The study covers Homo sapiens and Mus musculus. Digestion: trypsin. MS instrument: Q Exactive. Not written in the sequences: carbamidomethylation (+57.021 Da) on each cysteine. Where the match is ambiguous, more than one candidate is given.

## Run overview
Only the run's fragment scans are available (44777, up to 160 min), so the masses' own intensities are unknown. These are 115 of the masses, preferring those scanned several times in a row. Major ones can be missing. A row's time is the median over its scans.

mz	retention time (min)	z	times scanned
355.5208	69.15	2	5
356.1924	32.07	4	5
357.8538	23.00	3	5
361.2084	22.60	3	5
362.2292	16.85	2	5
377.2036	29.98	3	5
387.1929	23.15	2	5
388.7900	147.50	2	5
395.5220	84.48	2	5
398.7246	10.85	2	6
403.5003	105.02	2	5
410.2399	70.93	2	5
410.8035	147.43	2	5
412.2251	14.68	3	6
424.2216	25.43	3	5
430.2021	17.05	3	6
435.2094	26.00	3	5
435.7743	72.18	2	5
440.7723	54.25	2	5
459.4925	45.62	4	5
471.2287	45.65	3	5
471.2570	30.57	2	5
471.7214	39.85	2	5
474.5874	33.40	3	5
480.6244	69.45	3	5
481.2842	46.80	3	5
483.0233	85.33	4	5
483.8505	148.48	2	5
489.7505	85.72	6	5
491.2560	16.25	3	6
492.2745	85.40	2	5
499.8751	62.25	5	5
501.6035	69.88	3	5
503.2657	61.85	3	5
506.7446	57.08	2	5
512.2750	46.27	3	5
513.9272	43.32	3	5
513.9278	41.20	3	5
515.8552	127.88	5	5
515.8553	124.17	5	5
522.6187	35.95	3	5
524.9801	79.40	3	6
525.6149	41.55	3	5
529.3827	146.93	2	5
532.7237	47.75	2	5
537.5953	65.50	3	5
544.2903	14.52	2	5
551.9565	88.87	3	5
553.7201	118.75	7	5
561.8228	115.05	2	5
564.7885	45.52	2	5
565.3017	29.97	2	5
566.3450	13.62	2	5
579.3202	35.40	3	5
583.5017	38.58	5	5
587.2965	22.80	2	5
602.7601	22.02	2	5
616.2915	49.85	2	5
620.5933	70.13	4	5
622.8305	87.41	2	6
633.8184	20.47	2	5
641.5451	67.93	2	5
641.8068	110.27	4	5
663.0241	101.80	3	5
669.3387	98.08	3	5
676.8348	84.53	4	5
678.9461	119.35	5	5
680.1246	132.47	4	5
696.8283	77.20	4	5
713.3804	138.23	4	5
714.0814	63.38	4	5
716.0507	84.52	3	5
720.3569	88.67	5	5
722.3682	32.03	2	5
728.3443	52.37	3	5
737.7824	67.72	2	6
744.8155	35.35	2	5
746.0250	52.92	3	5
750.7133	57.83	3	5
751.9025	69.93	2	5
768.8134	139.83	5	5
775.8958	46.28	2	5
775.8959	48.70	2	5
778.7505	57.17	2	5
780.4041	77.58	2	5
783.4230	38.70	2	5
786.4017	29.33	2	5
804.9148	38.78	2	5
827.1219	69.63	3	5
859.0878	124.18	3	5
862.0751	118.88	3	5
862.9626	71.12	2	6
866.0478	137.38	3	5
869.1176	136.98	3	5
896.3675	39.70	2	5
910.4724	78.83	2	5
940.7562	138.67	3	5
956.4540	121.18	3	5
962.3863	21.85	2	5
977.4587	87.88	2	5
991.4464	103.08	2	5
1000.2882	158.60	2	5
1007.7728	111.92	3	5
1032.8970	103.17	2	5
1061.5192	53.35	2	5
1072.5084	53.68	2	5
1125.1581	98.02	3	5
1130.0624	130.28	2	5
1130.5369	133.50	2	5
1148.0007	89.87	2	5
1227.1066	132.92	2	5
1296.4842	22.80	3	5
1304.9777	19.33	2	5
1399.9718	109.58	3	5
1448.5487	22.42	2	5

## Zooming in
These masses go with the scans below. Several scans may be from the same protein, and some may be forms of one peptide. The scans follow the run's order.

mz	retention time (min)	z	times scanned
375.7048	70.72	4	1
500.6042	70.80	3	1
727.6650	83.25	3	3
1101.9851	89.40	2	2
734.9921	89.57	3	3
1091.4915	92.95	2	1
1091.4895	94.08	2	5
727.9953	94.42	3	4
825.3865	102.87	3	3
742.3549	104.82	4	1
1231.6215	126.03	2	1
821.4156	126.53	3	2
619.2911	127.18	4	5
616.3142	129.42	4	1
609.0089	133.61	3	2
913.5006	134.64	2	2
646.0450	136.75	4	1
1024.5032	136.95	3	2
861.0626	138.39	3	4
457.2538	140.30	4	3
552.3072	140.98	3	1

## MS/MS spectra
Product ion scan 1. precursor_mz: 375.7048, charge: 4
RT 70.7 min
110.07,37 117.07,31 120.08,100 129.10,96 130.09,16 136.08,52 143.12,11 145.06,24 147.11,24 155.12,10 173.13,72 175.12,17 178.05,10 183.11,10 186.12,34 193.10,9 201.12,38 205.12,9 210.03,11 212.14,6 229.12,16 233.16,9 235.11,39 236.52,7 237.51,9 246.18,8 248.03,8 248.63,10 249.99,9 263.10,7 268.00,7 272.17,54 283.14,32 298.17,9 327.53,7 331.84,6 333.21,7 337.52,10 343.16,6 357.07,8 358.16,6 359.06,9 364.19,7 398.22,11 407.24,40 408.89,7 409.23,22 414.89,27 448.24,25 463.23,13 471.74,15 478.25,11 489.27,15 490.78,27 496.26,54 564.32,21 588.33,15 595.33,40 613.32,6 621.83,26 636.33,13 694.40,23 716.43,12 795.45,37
Top candidate: GSIDFGKTVVSHPR
Match confidence: very strong, 99%
Alternatives: none close
Peaks accounted for: [(110.07, "immonium H"), (117.07, "a2"), (120.08, "immonium F"), (145.06, "b2"), (173.13, "internal-SI-28"), (175.12, "y1"), (183.11, "internal-SI-18"), (186.12, "internal-GK"), (201.12, "internal-SI"), (205.12, "y3^2+"), (229.12, "internal-ID"), (235.11, "internal-DF-28"), (248.63, "y4^2+"), (263.10, "internal-DF"), (272.17, "y2"), (298.17, "y5^2+"), (327.53, "y9^3+"), (398.22, "y7^2+"), (409.23, "y3"), (414.89, "y11^3+"), (478.25, "y4-18"), (490.78, "y9^2+"), (496.26, "y4"), (564.32, "y10^2+"), (595.33, "y5"), (613.32, "y11-17^2+"), (621.83, "y11^2+"), (694.40, "y6"), (795.45, "y7")]

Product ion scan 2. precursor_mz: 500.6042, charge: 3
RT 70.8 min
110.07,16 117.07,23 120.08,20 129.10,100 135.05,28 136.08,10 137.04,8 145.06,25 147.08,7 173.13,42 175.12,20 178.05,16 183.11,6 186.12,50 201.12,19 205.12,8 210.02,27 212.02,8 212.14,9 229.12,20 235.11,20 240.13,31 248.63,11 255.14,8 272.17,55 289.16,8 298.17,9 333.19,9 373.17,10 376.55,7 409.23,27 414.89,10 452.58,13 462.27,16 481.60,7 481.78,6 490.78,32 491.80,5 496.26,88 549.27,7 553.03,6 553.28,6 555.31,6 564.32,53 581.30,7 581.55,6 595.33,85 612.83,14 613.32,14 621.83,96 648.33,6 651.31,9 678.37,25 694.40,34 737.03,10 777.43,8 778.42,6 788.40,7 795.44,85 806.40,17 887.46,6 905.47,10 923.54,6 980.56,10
The same neutral mass as scan 1, in a different charge state and at about the same time. Recurring here: that scan's y5, y5^2+, y6, y7, y9^2+, y10^2+, y11^2+ and y11^3+.
Top candidate: GSIDFGKTVVSHPR
Match confidence: very strong, 99%
Alternatives: none close
Peaks accounted for: [(110.07, "immonium H"), (117.07, "a2"), (120.08, "immonium F"), (145.06, "b2"), (173.13, "internal-SI-28"), (175.12, "y1"), (183.11, "internal-SI-18"), (186.12, "internal-GK"), (201.12, "internal-SI"), (205.12, "y3^2+"), (229.12, "internal-ID"), (240.13, "b3-18"), (248.63, "y4^2+"), (255.14, "y2-17"), (272.17, "y2"), (289.16, "y5-18^2+"), (298.17, "y5^2+"), (333.19, "internal-FGK"), (373.17, "b4"), (409.23, "y3"), (414.89, "y11^3+"), (452.58, "y12^3+"), (462.27, "y8^2+"), (481.60, "y13^3+"), (481.78, "y9-18^2+"), (490.78, "y9^2+"), (496.26, "y4"), (555.31, "y10-18^2+"), (564.32, "y10^2+"), (595.33, "y5"), (612.83, "y11-18^2+"), (613.32, "y11-17^2+"), (621.83, "y11^2+"), (678.37, "y12^2+"), (694.40, "y6"), (777.43, "y7-18"), (778.42, "y7-17"), (788.40, "b8-18"), (795.44, "y7"), (806.40, "b8"), (887.46, "b9-18"), (905.47, "b9"), (923.54, "y8"), (980.56, "y9")]

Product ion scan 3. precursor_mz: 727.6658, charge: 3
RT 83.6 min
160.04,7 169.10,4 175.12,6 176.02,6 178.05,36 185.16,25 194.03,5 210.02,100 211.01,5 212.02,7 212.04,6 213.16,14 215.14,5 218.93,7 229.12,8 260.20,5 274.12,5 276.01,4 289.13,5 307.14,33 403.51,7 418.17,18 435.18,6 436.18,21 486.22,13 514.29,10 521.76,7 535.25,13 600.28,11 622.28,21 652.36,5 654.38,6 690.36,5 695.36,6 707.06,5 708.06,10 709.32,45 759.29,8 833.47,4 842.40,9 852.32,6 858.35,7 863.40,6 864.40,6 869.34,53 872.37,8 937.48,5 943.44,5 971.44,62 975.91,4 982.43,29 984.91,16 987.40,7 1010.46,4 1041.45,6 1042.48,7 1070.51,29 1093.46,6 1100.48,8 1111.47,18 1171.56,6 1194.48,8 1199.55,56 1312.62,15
Top candidate: VLNDRDEEVELCSSVECK
Match confidence: very strong, 99%
Alternatives: none close
Peaks accounted for: [(185.16, "a2"), (213.16, "b2"), (229.12, "internal-EV"), (274.12, "internal-LC"), (289.13, "y2-18"), (307.14, "y2"), (418.17, "y3-18"), (435.18, "y7^2+"), (436.18, "y3"), (486.22, "b8^2+"), (535.25, "y4"), (600.28, "b10^2+"), (622.28, "y5"), (709.32, "y6"), (842.40, "b7"), (852.32, "y7-17"), (864.40, "b15-18^2+"), (869.34, "y7"), (943.44, "a8"), (971.44, "b8"), (975.91, "y16-18^2+"), (982.43, "y8"), (984.91, "y16^2+"), (1041.45, "y17^2+"), (1070.51, "b9"), (1093.46, "y9-18"), (1111.47, "y9"), (1171.56, "a10"), (1199.55, "b10"), (1312.62, "b11")]

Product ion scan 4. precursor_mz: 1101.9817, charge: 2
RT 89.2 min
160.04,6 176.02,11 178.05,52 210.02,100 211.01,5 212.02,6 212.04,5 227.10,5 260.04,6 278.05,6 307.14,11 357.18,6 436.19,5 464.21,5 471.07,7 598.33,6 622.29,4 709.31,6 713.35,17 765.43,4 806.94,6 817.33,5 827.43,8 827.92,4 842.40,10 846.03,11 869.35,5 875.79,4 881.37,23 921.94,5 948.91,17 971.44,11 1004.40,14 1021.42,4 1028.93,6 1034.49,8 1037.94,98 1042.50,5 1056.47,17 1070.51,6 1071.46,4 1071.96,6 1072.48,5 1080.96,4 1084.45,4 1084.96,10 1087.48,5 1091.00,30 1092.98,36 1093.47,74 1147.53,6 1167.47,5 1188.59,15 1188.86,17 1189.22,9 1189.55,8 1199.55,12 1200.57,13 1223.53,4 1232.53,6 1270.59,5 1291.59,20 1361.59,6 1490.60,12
Top candidate: none found

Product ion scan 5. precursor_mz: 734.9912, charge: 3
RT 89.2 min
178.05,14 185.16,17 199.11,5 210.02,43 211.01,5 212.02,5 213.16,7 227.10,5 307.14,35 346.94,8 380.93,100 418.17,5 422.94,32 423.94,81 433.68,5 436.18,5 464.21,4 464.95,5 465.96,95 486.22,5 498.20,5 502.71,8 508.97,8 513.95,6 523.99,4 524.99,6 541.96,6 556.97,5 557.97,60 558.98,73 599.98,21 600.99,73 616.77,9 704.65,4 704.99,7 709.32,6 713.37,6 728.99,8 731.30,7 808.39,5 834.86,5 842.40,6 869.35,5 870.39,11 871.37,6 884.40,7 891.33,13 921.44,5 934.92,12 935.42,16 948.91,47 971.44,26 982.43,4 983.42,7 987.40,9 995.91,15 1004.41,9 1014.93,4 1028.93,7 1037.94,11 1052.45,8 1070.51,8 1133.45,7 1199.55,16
Top candidate: no reliable match

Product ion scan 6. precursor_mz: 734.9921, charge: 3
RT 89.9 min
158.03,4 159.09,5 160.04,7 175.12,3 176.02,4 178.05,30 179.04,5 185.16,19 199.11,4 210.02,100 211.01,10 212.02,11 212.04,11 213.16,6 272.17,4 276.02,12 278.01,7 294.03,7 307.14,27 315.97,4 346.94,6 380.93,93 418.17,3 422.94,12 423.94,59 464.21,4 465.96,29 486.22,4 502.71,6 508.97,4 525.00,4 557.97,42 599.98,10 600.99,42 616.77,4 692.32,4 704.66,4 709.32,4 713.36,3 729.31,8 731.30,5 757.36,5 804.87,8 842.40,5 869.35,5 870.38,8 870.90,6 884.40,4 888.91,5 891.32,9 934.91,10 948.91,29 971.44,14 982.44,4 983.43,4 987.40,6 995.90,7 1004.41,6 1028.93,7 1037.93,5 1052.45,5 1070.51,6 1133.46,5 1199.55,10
Top candidate: no reliable match

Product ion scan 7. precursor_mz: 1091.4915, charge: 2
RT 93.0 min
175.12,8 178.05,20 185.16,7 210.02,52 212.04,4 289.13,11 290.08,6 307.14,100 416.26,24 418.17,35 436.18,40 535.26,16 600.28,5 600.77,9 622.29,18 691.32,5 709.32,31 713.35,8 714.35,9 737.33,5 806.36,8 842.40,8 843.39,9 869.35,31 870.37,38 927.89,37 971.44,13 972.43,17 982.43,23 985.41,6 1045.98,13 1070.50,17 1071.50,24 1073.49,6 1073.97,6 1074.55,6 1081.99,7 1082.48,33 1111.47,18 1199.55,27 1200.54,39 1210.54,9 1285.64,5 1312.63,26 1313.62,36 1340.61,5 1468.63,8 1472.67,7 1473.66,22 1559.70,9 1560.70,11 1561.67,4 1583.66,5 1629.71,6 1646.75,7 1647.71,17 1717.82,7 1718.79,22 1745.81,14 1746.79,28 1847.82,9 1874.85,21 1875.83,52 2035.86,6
Relative to scan 3, this peptide measures about 0.99 Da heavier. Shared peaks include scan 3's y2, y3, y4, y5, y6, y7, y8 and y9. Moved by the same mass, divided by the ion's charge: scan 3's b7 to 843.39, b8 to 972.43, b9 to 1071.50, b10 to 1200.54, b10^2+ to 600.77.
Top candidate: VLN(+0.98)DRDEEVELCSSVECK
Match confidence: very strong, 99%
Alternatives: none close
Peaks accounted for: [(185.16, "a2"), (289.13, "y2-18"), (290.08, "internal-EC"), (307.14, "y2"), (418.17, "y3-18"), (436.18, "y3"), (535.26, "y4"), (600.77, "b10^2+"), (622.29, "y5"), (709.32, "y6"), (714.35, "b6"), (737.33, "b12^2+"), (843.39, "b7"), (869.35, "y7"), (870.37, "y14^2+"), (927.89, "y15^2+"), (972.43, "b8"), (982.43, "y8"), (985.41, "y16^2+"), (1071.50, "b9"), (1082.48, "parent-18^2+"), (1111.47, "y9"), (1200.54, "b10"), (1210.54, "y10"), (1313.62, "b11"), (1468.63, "y12"), (1473.66, "b12"), (1560.70, "b13"), (1583.66, "y13"), (1629.71, "b14-18"), (1647.71, "b14"), (1718.79, "a15"), (1746.79, "b15"), (1847.82, "a16"), (1875.83, "b16"), (2035.86, "b17")]

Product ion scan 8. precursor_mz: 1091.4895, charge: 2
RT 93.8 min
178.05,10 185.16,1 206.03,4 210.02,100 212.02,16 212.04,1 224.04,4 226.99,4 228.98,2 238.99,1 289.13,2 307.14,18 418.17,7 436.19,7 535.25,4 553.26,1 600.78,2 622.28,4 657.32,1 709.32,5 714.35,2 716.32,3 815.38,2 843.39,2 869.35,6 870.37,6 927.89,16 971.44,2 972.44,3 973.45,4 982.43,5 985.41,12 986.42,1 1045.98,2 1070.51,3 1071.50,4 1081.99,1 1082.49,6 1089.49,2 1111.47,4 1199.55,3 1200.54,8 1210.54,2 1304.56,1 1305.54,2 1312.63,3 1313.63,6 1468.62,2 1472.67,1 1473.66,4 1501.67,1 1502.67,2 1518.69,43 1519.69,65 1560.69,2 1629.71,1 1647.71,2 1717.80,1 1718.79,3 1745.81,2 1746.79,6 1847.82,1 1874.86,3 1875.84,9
The same precursor as scan 7. Shared peaks include scan 7's y7, y8, y9, y10, y12, y14^2+, y15^2+ and y16^2+.
Top candidate: VLN(+0.98)DRDEEVELCSSVECK
Match confidence: very strong, 99%
Alternatives: none close
Peaks accounted for: [(185.16, "a2"), (289.13, "y2-18"), (307.14, "y2"), (418.17, "y3-18"), (436.19, "y3"), (535.25, "y4"), (600.78, "b10^2+"), (622.28, "y5"), (657.32, "b11^2+"), (709.32, "y6"), (714.35, "b6"), (843.39, "b7"), (869.35, "y7"), (870.37, "y14^2+"), (927.89, "y15^2+"), (972.44, "b8"), (982.43, "y8"), (985.41, "y16^2+"), (1071.50, "b9"), (1082.49, "parent-18^2+"), (1111.47, "y9"), (1200.54, "b10"), (1210.54, "y10"), (1313.63, "b11"), (1468.62, "y12"), (1473.66, "b12"), (1560.69, "b13"), (1629.71, "b14-18"), (1647.71, "b14"), (1718.79, "a15"), (1746.79, "b15"), (1847.82, "a16"), (1875.84, "b16")]

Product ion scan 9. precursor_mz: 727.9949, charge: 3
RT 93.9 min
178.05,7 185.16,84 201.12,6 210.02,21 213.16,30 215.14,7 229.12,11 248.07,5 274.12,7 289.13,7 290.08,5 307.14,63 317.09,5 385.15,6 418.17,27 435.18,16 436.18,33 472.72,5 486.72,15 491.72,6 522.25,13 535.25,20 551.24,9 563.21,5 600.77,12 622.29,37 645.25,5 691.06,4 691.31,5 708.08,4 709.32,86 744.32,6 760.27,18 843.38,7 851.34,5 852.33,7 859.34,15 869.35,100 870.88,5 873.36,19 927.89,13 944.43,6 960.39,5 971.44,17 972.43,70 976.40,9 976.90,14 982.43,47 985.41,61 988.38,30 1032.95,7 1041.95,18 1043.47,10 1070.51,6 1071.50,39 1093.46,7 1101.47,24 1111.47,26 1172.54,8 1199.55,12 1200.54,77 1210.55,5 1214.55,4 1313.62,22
The same neutral mass as scan 8, at another charge and at about the same time. Shared peaks include that scan's y5, y6, y7, y8, y9, y10, y15^2+ and y16^2+.
Top candidate: VLN(+0.98)DRDEEVELCSSVECK
Match confidence: very strong, 98%
Alternatives: none close
Peaks accounted for: [(185.16, "a2"), (201.12, "internal-LN(+0.98)-28"), (213.16, "b2"), (229.12, "internal-LN(+0.98)"), (248.07, "internal-CS"), (274.12, "internal-LC"), (289.13, "y2-18"), (290.08, "internal-EC"), (307.14, "y2"), (418.17, "y3-18"), (435.18, "y7^2+"), (436.18, "y3"), (486.72, "b8^2+"), (491.72, "y8^2+"), (535.25, "y4"), (600.77, "b10^2+"), (622.29, "y5"), (691.31, "y6-18"), (709.32, "y6"), (843.38, "b7"), (851.34, "y7-18"), (852.33, "y7-17"), (869.35, "y7"), (927.89, "y15^2+"), (944.43, "a8"), (972.43, "b8"), (976.40, "y16-18^2+"), (976.90, "y16-17^2+"), (982.43, "y8"), (985.41, "y16^2+"), (1032.95, "y17-18^2+"), (1041.95, "y17^2+"), (1071.50, "b9"), (1093.46, "y9-18"), (1111.47, "y9"), (1172.54, "a10"), (1200.54, "b10"), (1210.55, "y10"), (1313.62, "b11")]

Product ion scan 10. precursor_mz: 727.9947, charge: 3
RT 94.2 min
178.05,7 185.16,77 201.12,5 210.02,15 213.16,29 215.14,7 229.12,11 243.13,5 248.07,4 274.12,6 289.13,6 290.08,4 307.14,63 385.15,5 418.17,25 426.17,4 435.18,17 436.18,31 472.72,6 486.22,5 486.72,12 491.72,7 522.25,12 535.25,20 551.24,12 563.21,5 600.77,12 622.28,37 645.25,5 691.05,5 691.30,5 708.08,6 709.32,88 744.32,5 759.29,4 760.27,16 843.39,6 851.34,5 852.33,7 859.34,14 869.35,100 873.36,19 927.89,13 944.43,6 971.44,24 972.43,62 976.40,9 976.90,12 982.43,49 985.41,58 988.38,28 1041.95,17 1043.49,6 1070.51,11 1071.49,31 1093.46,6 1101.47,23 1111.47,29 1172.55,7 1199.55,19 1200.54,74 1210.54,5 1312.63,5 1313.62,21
Same precursor as scan 9 and at about the same time. The peaks in common include that scan's y7^2+, y8, y8^2+, y9, y10, y15^2+, y16^2+ and y17^2+.
Top candidate: VLN(+0.98)DRDEEVELCSSVECK
Match confidence: very strong, 99%
Alternatives: none close
Peaks accounted for: [(185.16, "a2"), (201.12, "internal-LN(+0.98)-28"), (213.16, "b2"), (215.14, "internal-EL-28"), (229.12, "internal-LN(+0.98)"), (243.13, "internal-EL"), (248.07, "internal-CS"), (289.13, "y2-18"), (290.08, "internal-EC"), (307.14, "y2"), (418.17, "y3-18"), (426.17, "y7-18^2+"), (435.18, "y7^2+"), (436.18, "y3"), (486.72, "b8^2+"), (491.72, "y8^2+"), (535.25, "y4"), (600.77, "b10^2+"), (622.28, "y5"), (691.30, "y6-18"), (709.32, "y6"), (843.39, "b7"), (851.34, "y7-18"), (852.33, "y7-17"), (869.35, "y7"), (927.89, "y15^2+"), (944.43, "a8"), (972.43, "b8"), (976.40, "y16-18^2+"), (976.90, "y16-17^2+"), (982.43, "y8"), (985.41, "y16^2+"), (1041.95, "y17^2+"), (1043.49, "a9"), (1071.49, "b9"), (1093.46, "y9-18"), (1111.47, "y9"), (1200.54, "b10"), (1210.54, "y10"), (1313.62, "b11")]

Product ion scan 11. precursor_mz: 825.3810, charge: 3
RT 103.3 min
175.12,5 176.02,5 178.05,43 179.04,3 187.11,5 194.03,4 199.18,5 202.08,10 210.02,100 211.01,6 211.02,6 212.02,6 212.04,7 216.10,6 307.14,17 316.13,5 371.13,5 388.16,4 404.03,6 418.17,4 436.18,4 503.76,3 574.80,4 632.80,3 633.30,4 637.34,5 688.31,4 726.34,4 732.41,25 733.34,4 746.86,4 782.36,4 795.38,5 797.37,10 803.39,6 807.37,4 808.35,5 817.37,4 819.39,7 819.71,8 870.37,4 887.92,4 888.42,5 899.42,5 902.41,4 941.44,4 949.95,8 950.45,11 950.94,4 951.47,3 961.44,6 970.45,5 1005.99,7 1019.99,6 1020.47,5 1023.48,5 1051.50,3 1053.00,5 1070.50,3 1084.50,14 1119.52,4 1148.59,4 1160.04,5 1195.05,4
Relative to scan 3, the neutral mass is about 293.15 Da heavier. Recurring here: that scan's y2 and y3. Moved by the same mass, divided by the ion's charge: that scan's b8^2+ to 632.80 (b10^2+ here), b10^2+ to 746.86 (b12^2+ here).
Top candidate: HRVLNDRDEEVELCSSVECK
Match confidence: strong, 90%
Alternatives: none close
Peaks accounted for: [(307.14, "y2"), (418.17, "y3-18"), (436.18, "y3"), (503.76, "b8^2+"), (632.80, "b10^2+"), (633.30, "b10^2+ 13C"), (746.86, "b12^2+"), (803.39, "b13^2+"), (819.39, "parent-18^3+"), (819.71, "parent-17^3+"), (870.37, "y14^2+"), (961.44, "b16-18^2+"), (970.45, "b16^2+"), (1019.99, "b17^2+"), (1084.50, "b18^2+"), (1160.04, "y19-18^2+")]

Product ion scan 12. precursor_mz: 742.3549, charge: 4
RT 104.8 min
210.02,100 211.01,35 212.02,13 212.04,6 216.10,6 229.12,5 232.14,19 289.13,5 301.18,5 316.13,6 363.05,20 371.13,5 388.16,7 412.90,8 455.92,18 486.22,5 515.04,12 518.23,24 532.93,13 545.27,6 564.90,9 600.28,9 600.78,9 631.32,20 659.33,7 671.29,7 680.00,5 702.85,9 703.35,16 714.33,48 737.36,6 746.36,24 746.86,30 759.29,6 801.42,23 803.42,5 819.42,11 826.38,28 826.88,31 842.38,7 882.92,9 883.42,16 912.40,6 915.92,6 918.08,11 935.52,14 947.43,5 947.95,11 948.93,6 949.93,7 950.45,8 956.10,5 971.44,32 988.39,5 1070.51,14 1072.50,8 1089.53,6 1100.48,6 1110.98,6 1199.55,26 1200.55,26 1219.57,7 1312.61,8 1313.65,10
Top candidate: VLNDRDEEVELCSSVECKGIIGNDGR picked at isotope +3
Match confidence: very strong, 99%
Alternatives: none close
Peaks accounted for: [(232.14, "y2"), (486.22, "b8^2+"), (518.23, "y5"), (545.27, "y10^2+"), (600.28, "b10^2+"), (600.78, "y11-18^2+"), (631.32, "y6"), (659.33, "y12^2+"), (702.85, "y13^2+"), (703.35, "y13^2+ 13C"), (737.36, "parent-17^4+"), (746.36, "y14^2+"), (746.86, "y14^2+ 13C"), (801.42, "y8"), (826.38, "y15^2+"), (826.88, "y15^2+ 13C"), (842.38, "b7"), (882.92, "y16^2+"), (883.42, "y16^2+ 13C"), (947.43, "y17^2+"), (971.44, "b8"), (1070.51, "b9"), (1089.53, "y10"), (1199.55, "b10"), (1200.55, "b10 13C"), (1312.61, "b11")]

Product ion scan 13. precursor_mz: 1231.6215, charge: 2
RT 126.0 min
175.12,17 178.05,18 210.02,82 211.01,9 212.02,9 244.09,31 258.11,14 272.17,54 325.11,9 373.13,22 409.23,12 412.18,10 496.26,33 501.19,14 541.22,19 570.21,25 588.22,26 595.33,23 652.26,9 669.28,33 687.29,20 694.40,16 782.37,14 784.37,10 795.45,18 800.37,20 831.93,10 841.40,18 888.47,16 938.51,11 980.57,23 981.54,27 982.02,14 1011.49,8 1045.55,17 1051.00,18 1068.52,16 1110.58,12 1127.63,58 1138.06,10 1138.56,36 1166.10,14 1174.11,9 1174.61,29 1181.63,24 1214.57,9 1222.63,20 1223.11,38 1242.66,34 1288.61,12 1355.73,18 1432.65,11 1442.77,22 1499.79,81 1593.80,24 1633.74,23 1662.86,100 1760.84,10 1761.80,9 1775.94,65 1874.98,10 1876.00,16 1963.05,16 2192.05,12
Relative to scan 2, this peptide measures about 962.44 Da heavier. Shared peaks include that scan's y1, y2, y3, y4, y5, y6, y7 and y9. Moved by the same mass, divided by the ion's charge: that scan's y10^2+ to 1045.55 (y19^2+ here).
Top candidate: DQEQSVIYGSIDFGKTVVSHPR
Match confidence: very strong, 99%
Alternatives: none close
Peaks accounted for: [(175.12, "y1"), (244.09, "b2"), (258.11, "internal-QE"), (272.17, "y2"), (373.13, "b3"), (409.23, "y3"), (496.26, "y4"), (501.19, "b4"), (570.21, "b5-18"), (588.22, "b5"), (595.33, "y5"), (669.28, "b6-18"), (687.29, "b6"), (694.40, "y6"), (782.37, "b7-18"), (795.45, "y7"), (800.37, "b7"), (831.93, "y15^2+"), (888.47, "y16^2+"), (980.57, "y9"), (1045.55, "y19^2+"), (1127.63, "y10"), (1174.11, "y21^2+"), (1223.11, "parent-17^2+"), (1242.66, "y11"), (1355.73, "y12"), (1442.77, "y13"), (1499.79, "y14"), (1662.86, "y15"), (1775.94, "y16")]

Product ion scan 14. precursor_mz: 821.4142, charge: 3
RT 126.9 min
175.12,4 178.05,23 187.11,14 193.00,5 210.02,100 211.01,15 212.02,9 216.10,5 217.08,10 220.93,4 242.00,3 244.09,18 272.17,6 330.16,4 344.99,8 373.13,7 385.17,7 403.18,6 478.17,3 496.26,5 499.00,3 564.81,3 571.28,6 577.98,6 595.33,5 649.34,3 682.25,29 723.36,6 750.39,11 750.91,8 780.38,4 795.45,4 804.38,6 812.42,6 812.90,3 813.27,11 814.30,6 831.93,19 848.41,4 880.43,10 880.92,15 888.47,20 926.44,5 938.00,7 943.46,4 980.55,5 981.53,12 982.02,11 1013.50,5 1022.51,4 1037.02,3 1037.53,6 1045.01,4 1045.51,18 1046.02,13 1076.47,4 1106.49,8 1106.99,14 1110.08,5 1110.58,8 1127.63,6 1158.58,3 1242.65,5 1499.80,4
The same neutral mass as scan 13, in a different charge state. The peaks in common include scan 13's y5, y7, y9, y10, y11, y14, y15^2+ and y16^2+.
Top candidate: DQEQSVIYGSIDFGKTVVSHPR
Match confidence: very strong, 99%
Alternatives: none close
Peaks accounted for: [(175.12, "y1"), (216.10, "a2"), (244.09, "b2"), (272.17, "y2"), (373.13, "b3"), (496.26, "y4"), (595.33, "y5"), (750.39, "y14^2+"), (795.45, "y7"), (831.93, "y15^2+"), (888.47, "y16^2+"), (938.00, "y17^2+"), (980.55, "y9"), (981.53, "y18^2+"), (1037.02, "y19-17^2+"), (1037.53, "y19-17^2+ 13C"), (1110.08, "y20^2+"), (1110.58, "y20^2+ 13C"), (1127.63, "y10"), (1242.65, "y11"), (1499.80, "y14")]

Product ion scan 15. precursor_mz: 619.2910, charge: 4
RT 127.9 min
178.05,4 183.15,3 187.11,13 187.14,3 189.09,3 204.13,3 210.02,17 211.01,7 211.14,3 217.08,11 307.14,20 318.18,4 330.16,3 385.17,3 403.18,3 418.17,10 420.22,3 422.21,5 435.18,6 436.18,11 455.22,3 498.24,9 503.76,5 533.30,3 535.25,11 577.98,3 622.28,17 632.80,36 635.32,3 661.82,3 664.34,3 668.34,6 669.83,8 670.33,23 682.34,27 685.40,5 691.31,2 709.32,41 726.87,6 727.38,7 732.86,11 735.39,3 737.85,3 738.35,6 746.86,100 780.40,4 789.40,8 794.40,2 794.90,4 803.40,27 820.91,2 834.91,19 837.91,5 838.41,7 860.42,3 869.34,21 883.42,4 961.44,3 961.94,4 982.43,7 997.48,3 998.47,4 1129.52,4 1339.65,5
Same neutral mass as scan 11, in a different charge state, but 25 min later. Shared peaks include that scan's b8^2+, b10^2+, b12^2+, b13^2+, y2 and y3.
Top candidate: HRVLNDRDEEVELCSSVECK
Match confidence: very strong, 99%
Alternatives: none close
Peaks accounted for: [(307.14, "y2"), (418.17, "y3-18"), (422.21, "b10^3+"), (435.18, "y7^2+"), (436.18, "y3"), (455.22, "b11^3+"), (498.24, "b12^3+"), (503.76, "b8^2+"), (535.25, "y4"), (622.28, "y5"), (632.80, "b10^2+"), (682.34, "b11^2+"), (691.31, "y6-18"), (709.32, "y6"), (735.39, "b6"), (737.85, "b12-18^2+"), (746.86, "b12^2+"), (794.40, "b13-18^2+"), (794.90, "b13-18^2+ 13C"), (803.40, "b13^2+"), (869.34, "y7"), (883.42, "b14^2+"), (961.44, "b16-18^2+"), (961.94, "b16-18^2+ 13C"), (982.43, "y8")]
Looks chimeric with: SVSELPIMHQDWLNGK (3+, m/z 618.65): b2 187.11, y2 204.13, y3 318.18, b4 403.18, y7 860.42, y8 997.48

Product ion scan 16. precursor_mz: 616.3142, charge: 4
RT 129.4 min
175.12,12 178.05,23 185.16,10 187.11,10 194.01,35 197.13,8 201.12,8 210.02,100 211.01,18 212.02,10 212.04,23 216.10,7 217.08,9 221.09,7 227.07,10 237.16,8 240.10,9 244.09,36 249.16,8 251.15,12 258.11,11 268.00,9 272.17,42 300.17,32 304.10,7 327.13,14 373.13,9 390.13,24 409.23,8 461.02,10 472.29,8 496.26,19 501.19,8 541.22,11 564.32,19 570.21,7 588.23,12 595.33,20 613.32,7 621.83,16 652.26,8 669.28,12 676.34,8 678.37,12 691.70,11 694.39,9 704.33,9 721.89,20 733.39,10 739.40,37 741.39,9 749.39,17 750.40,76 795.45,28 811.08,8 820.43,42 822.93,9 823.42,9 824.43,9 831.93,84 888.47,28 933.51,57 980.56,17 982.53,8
Same neutral mass as scan 13, at another charge, but 3 min later. Recurring here: that scan's y3, y4, y5, y6, y7, y9, y15^2+ and y16^2+.
Top candidate: DQEQSVIYGSIDFGKTVVSHPR
Match confidence: very strong, 99%
Alternatives: none close
Peaks accounted for: [(175.12, "y1"), (187.11, "internal-SV"), (201.12, "internal-SI"), (216.10, "a2"), (221.09, "internal-YG"), (227.07, "b2-17"), (240.10, "internal-QE-18"), (244.09, "b2"), (258.11, "internal-QE"), (272.17, "y2"), (373.13, "b3"), (409.23, "y3"), (496.26, "y4"), (501.19, "b4"), (564.32, "y10^2+"), (570.21, "b5-18"), (588.23, "b5"), (595.33, "y5"), (613.32, "y11-17^2+"), (621.83, "y11^2+"), (669.28, "b6-18"), (678.37, "y12^2+"), (694.39, "y6"), (721.89, "y13^2+"), (741.39, "y14-18^2+"), (750.40, "y14^2+"), (795.45, "y7"), (822.93, "y15-18^2+"), (823.42, "y15-17^2+"), (831.93, "y15^2+"), (888.47, "y16^2+"), (980.56, "y9")]

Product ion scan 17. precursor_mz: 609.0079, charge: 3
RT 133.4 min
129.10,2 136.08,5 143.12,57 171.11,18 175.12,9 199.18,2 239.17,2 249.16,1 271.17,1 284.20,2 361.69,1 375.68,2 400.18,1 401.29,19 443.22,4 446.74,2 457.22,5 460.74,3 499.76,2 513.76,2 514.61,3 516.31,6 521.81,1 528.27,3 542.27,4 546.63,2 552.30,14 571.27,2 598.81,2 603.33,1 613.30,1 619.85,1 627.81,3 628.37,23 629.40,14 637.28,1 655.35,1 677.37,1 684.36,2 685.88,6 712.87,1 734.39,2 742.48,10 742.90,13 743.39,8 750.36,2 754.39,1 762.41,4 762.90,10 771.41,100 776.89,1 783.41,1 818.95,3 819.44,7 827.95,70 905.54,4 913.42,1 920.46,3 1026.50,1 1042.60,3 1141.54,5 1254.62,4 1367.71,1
Top candidate: GIIGNDGRHYILDLLR
Match confidence: very strong, 99%
Alternatives: none close
Peaks accounted for: [(136.08, "immonium Y"), (143.12, "a2"), (171.11, "b2"), (175.12, "y1"), (271.17, "y2-17"), (284.20, "b3"), (400.18, "internal-IGND"), (401.29, "y3"), (460.74, "b9^2+"), (514.61, "y13^3+"), (516.31, "y4"), (521.81, "y8^2+"), (542.27, "b10^2+"), (552.30, "y14^3+"), (598.81, "b11^2+"), (603.33, "parent-17^3+"), (619.85, "y10-17^2+"), (628.37, "y10^2+"), (629.40, "y5"), (655.35, "b12^2+"), (677.37, "y11-17^2+"), (685.88, "y11^2+"), (712.87, "b13^2+"), (734.39, "y12-17^2+"), (742.48, "y6"), (742.90, "y12^2+"), (762.41, "y13-18^2+"), (762.90, "y13-17^2+"), (771.41, "y13^2+"), (783.41, "b8"), (818.95, "y14-18^2+"), (819.44, "y14-17^2+"), (827.95, "y14^2+"), (905.54, "y7"), (920.46, "b9"), (1042.60, "y8")]

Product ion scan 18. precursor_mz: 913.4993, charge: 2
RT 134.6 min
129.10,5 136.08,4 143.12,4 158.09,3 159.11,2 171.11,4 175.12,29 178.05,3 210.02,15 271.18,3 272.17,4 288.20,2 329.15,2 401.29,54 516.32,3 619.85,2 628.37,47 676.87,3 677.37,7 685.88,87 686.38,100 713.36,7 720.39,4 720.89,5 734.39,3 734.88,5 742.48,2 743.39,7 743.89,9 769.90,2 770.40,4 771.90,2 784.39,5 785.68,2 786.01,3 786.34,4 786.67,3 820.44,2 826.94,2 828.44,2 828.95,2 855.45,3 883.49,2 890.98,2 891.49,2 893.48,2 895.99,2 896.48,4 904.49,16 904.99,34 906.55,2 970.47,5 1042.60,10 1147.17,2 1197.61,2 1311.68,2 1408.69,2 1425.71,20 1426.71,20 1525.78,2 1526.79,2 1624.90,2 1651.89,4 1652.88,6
Relative to scan 17, this peptide measures about 0.98 Da heavier. Recurring here: that scan's b2, y1, y3, y4, y6, y8, y10^2+ and y11^2+. Shifted by that mass, divided by the ion's charge: scan 17's b8 to 784.39, b13^2+ to 713.36, y12^2+ to 743.39, y13^2+ to 771.90, y14^2+ to 828.44.
Top candidate: GIIGN(+0.98)DGRHYILDLLR
Match confidence: very strong, 99%
Alternatives: none close
Peaks accounted for: [(136.08, "immonium Y"), (143.12, "a2"), (158.09, "y1-17"), (171.11, "b2"), (175.12, "y1"), (271.18, "y2-17"), (288.20, "y2"), (329.15, "internal-DGR"), (401.29, "y3"), (516.32, "y4"), (619.85, "y10-17^2+"), (628.37, "y10^2+"), (676.87, "y11-18^2+"), (677.37, "y11-17^2+"), (685.88, "y11^2+"), (686.38, "y11^2+ 13C"), (713.36, "b13^2+"), (734.39, "y12-18^2+"), (734.88, "y12-17^2+"), (742.48, "y6"), (743.39, "y12^2+"), (743.89, "y12^2+ 13C"), (769.90, "b14^2+"), (770.40, "b14^2+ 13C"), (771.90, "y13^2+"), (784.39, "b8"), (828.44, "y14^2+"), (828.95, "y14^2+ 13C"), (904.49, "parent-18^2+"), (904.99, "parent-17^2+"), (1042.60, "y8"), (1197.61, "b11"), (1408.69, "b13-17"), (1425.71, "b13"), (1426.71, "b13 13C"), (1525.78, "y13-17"), (1526.79, "y13-17 13C"), (1651.89, "b15")]

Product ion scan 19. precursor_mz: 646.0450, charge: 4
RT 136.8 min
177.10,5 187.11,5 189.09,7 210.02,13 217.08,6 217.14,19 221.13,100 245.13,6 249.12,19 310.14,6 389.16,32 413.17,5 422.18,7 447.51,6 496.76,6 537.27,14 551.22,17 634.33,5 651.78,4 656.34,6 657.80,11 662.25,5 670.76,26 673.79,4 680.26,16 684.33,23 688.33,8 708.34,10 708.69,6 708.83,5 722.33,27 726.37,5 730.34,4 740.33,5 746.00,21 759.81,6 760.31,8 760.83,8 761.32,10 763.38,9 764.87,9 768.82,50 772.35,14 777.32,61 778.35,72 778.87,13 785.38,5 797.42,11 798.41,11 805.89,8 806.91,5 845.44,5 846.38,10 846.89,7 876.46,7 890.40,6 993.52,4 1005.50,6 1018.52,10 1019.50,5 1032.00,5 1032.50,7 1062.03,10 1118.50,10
Top candidate: TFPPDLNFLPVPGEELPEECSR plus a calcium ion in place of two protons (+37.947 Da), site not determined
Match confidence: weak, 40%
Alternatives: none of these - weak, 60%
Peaks accounted for: [(221.13, "a2"), (249.12, "b2"), (310.14, "internal-PPD"), (389.16, "y6^2+"), (422.18, "y3"), (537.27, "internal-PPDLN"), (551.22, "y4"), (662.25, "y5-18"), (670.76, "y11^2+"), (680.26, "y5"), (684.33, "internal-PPDLNF"), (759.81, "y13-18^2+"), (760.31, "y13-17^2+"), (768.82, "y13^2+"), (777.32, "y6"), (785.38, "b7"), (890.40, "y7"), (1118.50, "y19^2+")]

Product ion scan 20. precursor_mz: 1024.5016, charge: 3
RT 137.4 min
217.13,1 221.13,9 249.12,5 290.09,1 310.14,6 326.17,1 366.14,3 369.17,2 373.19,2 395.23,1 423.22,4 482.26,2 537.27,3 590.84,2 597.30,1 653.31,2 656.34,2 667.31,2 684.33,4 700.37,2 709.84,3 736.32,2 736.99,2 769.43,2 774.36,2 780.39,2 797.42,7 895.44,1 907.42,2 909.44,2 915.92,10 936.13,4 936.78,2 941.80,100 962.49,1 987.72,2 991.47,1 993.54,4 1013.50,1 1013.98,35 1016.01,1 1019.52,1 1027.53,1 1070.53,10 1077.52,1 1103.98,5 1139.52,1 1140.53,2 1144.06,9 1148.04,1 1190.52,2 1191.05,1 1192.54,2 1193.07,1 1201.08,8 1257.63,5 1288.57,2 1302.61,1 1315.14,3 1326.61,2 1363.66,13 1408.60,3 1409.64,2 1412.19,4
Top candidate: TFPPDLNFLPVPGEELPEECSRAGFPR
Match confidence: strong, 90%
Alternatives: none close
Peaks accounted for: [(221.13, "a2"), (249.12, "b2"), (310.14, "internal-PPD"), (326.17, "internal-PDL"), (373.19, "internal-AGFP"), (423.22, "internal-PPDL"), (537.27, "internal-PPDLN"), (653.31, "y11^2+"), (684.33, "internal-PPDLNF"), (700.37, "internal-PDLNFL"), (709.84, "y12^2+"), (774.36, "y13^2+"), (909.44, "y24^3+"), (915.92, "y16^2+"), (941.80, "y25^3+"), (1013.98, "y18^2+"), (1027.53, "b9-18"), (1070.53, "y19^2+"), (1144.06, "y20^2+"), (1201.08, "y21^2+"), (1257.63, "y22^2+"), (1288.57, "y11-17"), (1315.14, "y23^2+"), (1363.66, "y24^2+"), (1412.19, "y25^2+")]

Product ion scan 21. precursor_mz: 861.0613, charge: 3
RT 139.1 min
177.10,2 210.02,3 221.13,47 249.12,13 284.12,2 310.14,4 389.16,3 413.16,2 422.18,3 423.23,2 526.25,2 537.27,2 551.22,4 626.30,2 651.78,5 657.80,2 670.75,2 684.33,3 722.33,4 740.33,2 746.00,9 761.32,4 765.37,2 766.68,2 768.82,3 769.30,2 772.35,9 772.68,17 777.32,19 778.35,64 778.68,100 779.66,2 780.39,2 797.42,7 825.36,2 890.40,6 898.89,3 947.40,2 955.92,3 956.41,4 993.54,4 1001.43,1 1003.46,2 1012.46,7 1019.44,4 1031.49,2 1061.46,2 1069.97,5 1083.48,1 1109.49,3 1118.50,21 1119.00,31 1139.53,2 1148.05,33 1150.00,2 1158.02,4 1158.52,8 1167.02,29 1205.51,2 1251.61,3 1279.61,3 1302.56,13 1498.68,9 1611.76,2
Top candidate: unknown

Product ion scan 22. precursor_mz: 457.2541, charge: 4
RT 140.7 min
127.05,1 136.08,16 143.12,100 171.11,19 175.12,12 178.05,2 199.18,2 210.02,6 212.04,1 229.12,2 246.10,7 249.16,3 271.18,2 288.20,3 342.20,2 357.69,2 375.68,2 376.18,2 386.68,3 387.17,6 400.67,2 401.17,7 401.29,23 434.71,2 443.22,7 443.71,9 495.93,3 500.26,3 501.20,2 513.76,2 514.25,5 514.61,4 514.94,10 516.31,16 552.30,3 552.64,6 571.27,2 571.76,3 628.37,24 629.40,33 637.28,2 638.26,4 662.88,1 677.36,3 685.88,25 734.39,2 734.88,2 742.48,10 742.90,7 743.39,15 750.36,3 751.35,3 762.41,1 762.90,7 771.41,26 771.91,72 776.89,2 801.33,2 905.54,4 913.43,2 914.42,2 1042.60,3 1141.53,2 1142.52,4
Same neutral mass as scan 18, in a different charge state, but 6 min later. Shared peaks include that scan's y3, y4, y6, y8, y10^2+, y11^2+, y12^2+ and y13^2+.
Top candidate: GIIGN(+0.98)DGRHYILDLLR
Match confidence: moderate, 75%
Alternatives: none of these - very weak, 25%
Peaks accounted for: [(136.08, "immonium Y"), (143.12, "a2"), (171.11, "b2"), (175.12, "y1"), (229.12, "internal-LD"), (271.18, "y2-17"), (288.20, "y2"), (342.20, "internal-ILD"), (401.17, "internal-IGN(+0.98)D"), (401.29, "y3"), (495.93, "y12^3+"), (514.25, "internal-GRHY"), (514.94, "y13^3+"), (516.31, "y4"), (552.64, "y14^3+"), (571.27, "b6"), (628.37, "y10^2+"), (629.40, "y5"), (677.36, "y11-17^2+"), (685.88, "y11^2+"), (734.39, "y12-18^2+"), (734.88, "y12-17^2+"), (742.48, "y6"), (743.39, "y12^2+"), (762.90, "y13-18^2+"), (771.91, "y13^2+"), (905.54, "y7"), (1042.60, "y8")]

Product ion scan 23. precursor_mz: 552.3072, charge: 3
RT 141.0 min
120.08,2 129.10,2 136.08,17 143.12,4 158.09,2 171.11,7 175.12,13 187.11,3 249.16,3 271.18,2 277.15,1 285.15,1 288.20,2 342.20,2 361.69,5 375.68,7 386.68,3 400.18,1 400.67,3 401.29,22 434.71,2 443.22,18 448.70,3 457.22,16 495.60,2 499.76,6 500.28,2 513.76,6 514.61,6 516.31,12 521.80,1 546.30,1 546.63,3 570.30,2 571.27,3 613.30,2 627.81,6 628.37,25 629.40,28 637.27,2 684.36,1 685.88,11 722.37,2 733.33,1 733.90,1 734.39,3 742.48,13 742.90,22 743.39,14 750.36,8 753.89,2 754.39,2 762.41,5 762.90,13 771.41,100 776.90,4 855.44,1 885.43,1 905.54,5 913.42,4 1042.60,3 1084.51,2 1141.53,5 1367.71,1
Relative to scan 17, the neutral mass is about 170.10 Da lighter. Shared peaks include scan 17's y7, y8, y8^2+, y10^2+, y11^2+, y12^2+, y13^2+ and y13^3+. Moved by the same mass, divided by the ion's charge: scan 17's b8 to 613.30 (b6 here), b9 to 750.36 (b7 here), b9^2+ to 375.68 (b7^2+ here), b10^2+ to 457.22 (b8^2+ here), b11^2+ to 513.76 (b9^2+ here).
Top candidate: IGNDGRHYILDLLR
Match confidence: very strong, 99%
Alternatives: none close
Peaks accounted for: [(136.08, "immonium Y"), (143.12, "a2"), (158.09, "y1-17"), (171.11, "b2"), (175.12, "y1"), (249.16, "internal-YI-28"), (271.18, "y2-17"), (277.15, "internal-YI"), (285.15, "b3"), (288.20, "y2"), (342.20, "internal-ILD"), (375.68, "b7^2+"), (400.18, "b4"), (401.29, "y3"), (448.70, "b8-17^2+"), (457.22, "b8^2+"), (495.60, "y12^3+"), (513.76, "b9^2+"), (514.61, "y13^3+"), (516.31, "y4"), (521.80, "y8^2+"), (546.30, "parent-18^3+"), (546.63, "parent-17^3+"), (570.30, "b10^2+"), (613.30, "b6"), (627.81, "b11^2+"), (628.37, "y10^2+"), (629.40, "y5"), (684.36, "b12^2+"), (685.88, "y11^2+"), (722.37, "a7"), (733.33, "b7-17"), (733.90, "y12-18^2+"), (734.39, "y12-17^2+"), (742.48, "y6"), (742.90, "y12^2+"), (750.36, "b7"), (762.41, "y13-18^2+"), (762.90, "y13-17^2+"), (771.41, "y13^2+"), (885.43, "a8"), (905.54, "y7"), (913.42, "b8"), (1042.60, "y8")]

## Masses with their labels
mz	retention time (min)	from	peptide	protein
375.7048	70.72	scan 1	GSIDFGKTVVSHPR	Cluh
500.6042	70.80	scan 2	GSIDFGKTVVSHPR	Cluh
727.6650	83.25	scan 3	VLNDRDEEVELCSSVECK	Cluh
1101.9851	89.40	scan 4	unlabelled	-
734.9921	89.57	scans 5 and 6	unlabelled	-
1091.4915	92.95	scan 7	VLN(+0.98)DRDEEVELCSSVECK	Cluh
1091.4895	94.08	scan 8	VLN(+0.98)DRDEEVELCSSVECK	Cluh
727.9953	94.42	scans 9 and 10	VLN(+0.98)DRDEEVELCSSVECK	Cluh
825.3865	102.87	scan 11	HRVLNDRDEEVELCSSVECK	Cluh
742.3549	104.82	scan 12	VLNDRDEEVELCSSVECKGIIGNDGR picked at isotope +3	Cluh
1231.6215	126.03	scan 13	DQEQSVIYGSIDFGKTVVSHPR	Cluh
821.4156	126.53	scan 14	DQEQSVIYGSIDFGKTVVSHPR	Cluh
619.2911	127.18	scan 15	HRVLNDRDEEVELCSSVECK	Cluh
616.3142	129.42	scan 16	DQEQSVIYGSIDFGKTVVSHPR	Cluh
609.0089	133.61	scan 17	GIIGNDGRHYILDLLR	Cluh
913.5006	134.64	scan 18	GIIGN(+0.98)DGRHYILDLLR	Cluh
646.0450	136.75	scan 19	TFPPDLNFLPVPGEELPEECSR + a calcium ion in place of two protons (+37.947 Da) (site open) (only a guess)	Cluh, if the peptide is right
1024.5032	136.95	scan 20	TFPPDLNFLPVPGEELPEECSRAGFPR	Cluh
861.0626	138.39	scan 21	unlabelled	-
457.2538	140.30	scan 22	GIIGN(+0.98)DGRHYILDLLR (uncertain)	Cluh, if the peptide is right
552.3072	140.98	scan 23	IGNDGRHYILDLLR	Cluh

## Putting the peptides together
- Scans 1, 2, 3, 7, 8, 9, 10, 11, 12, 13, 14, 15, 16, 17, 18, 20 and 23: 8 peptides of Clustered mitochondria protein homolog (Cluh, Q5SW19, Mus musculus). These scans cover residues 495-516 and 533-595 of its 1315 residues. Scans 19 and 22 may belong here too.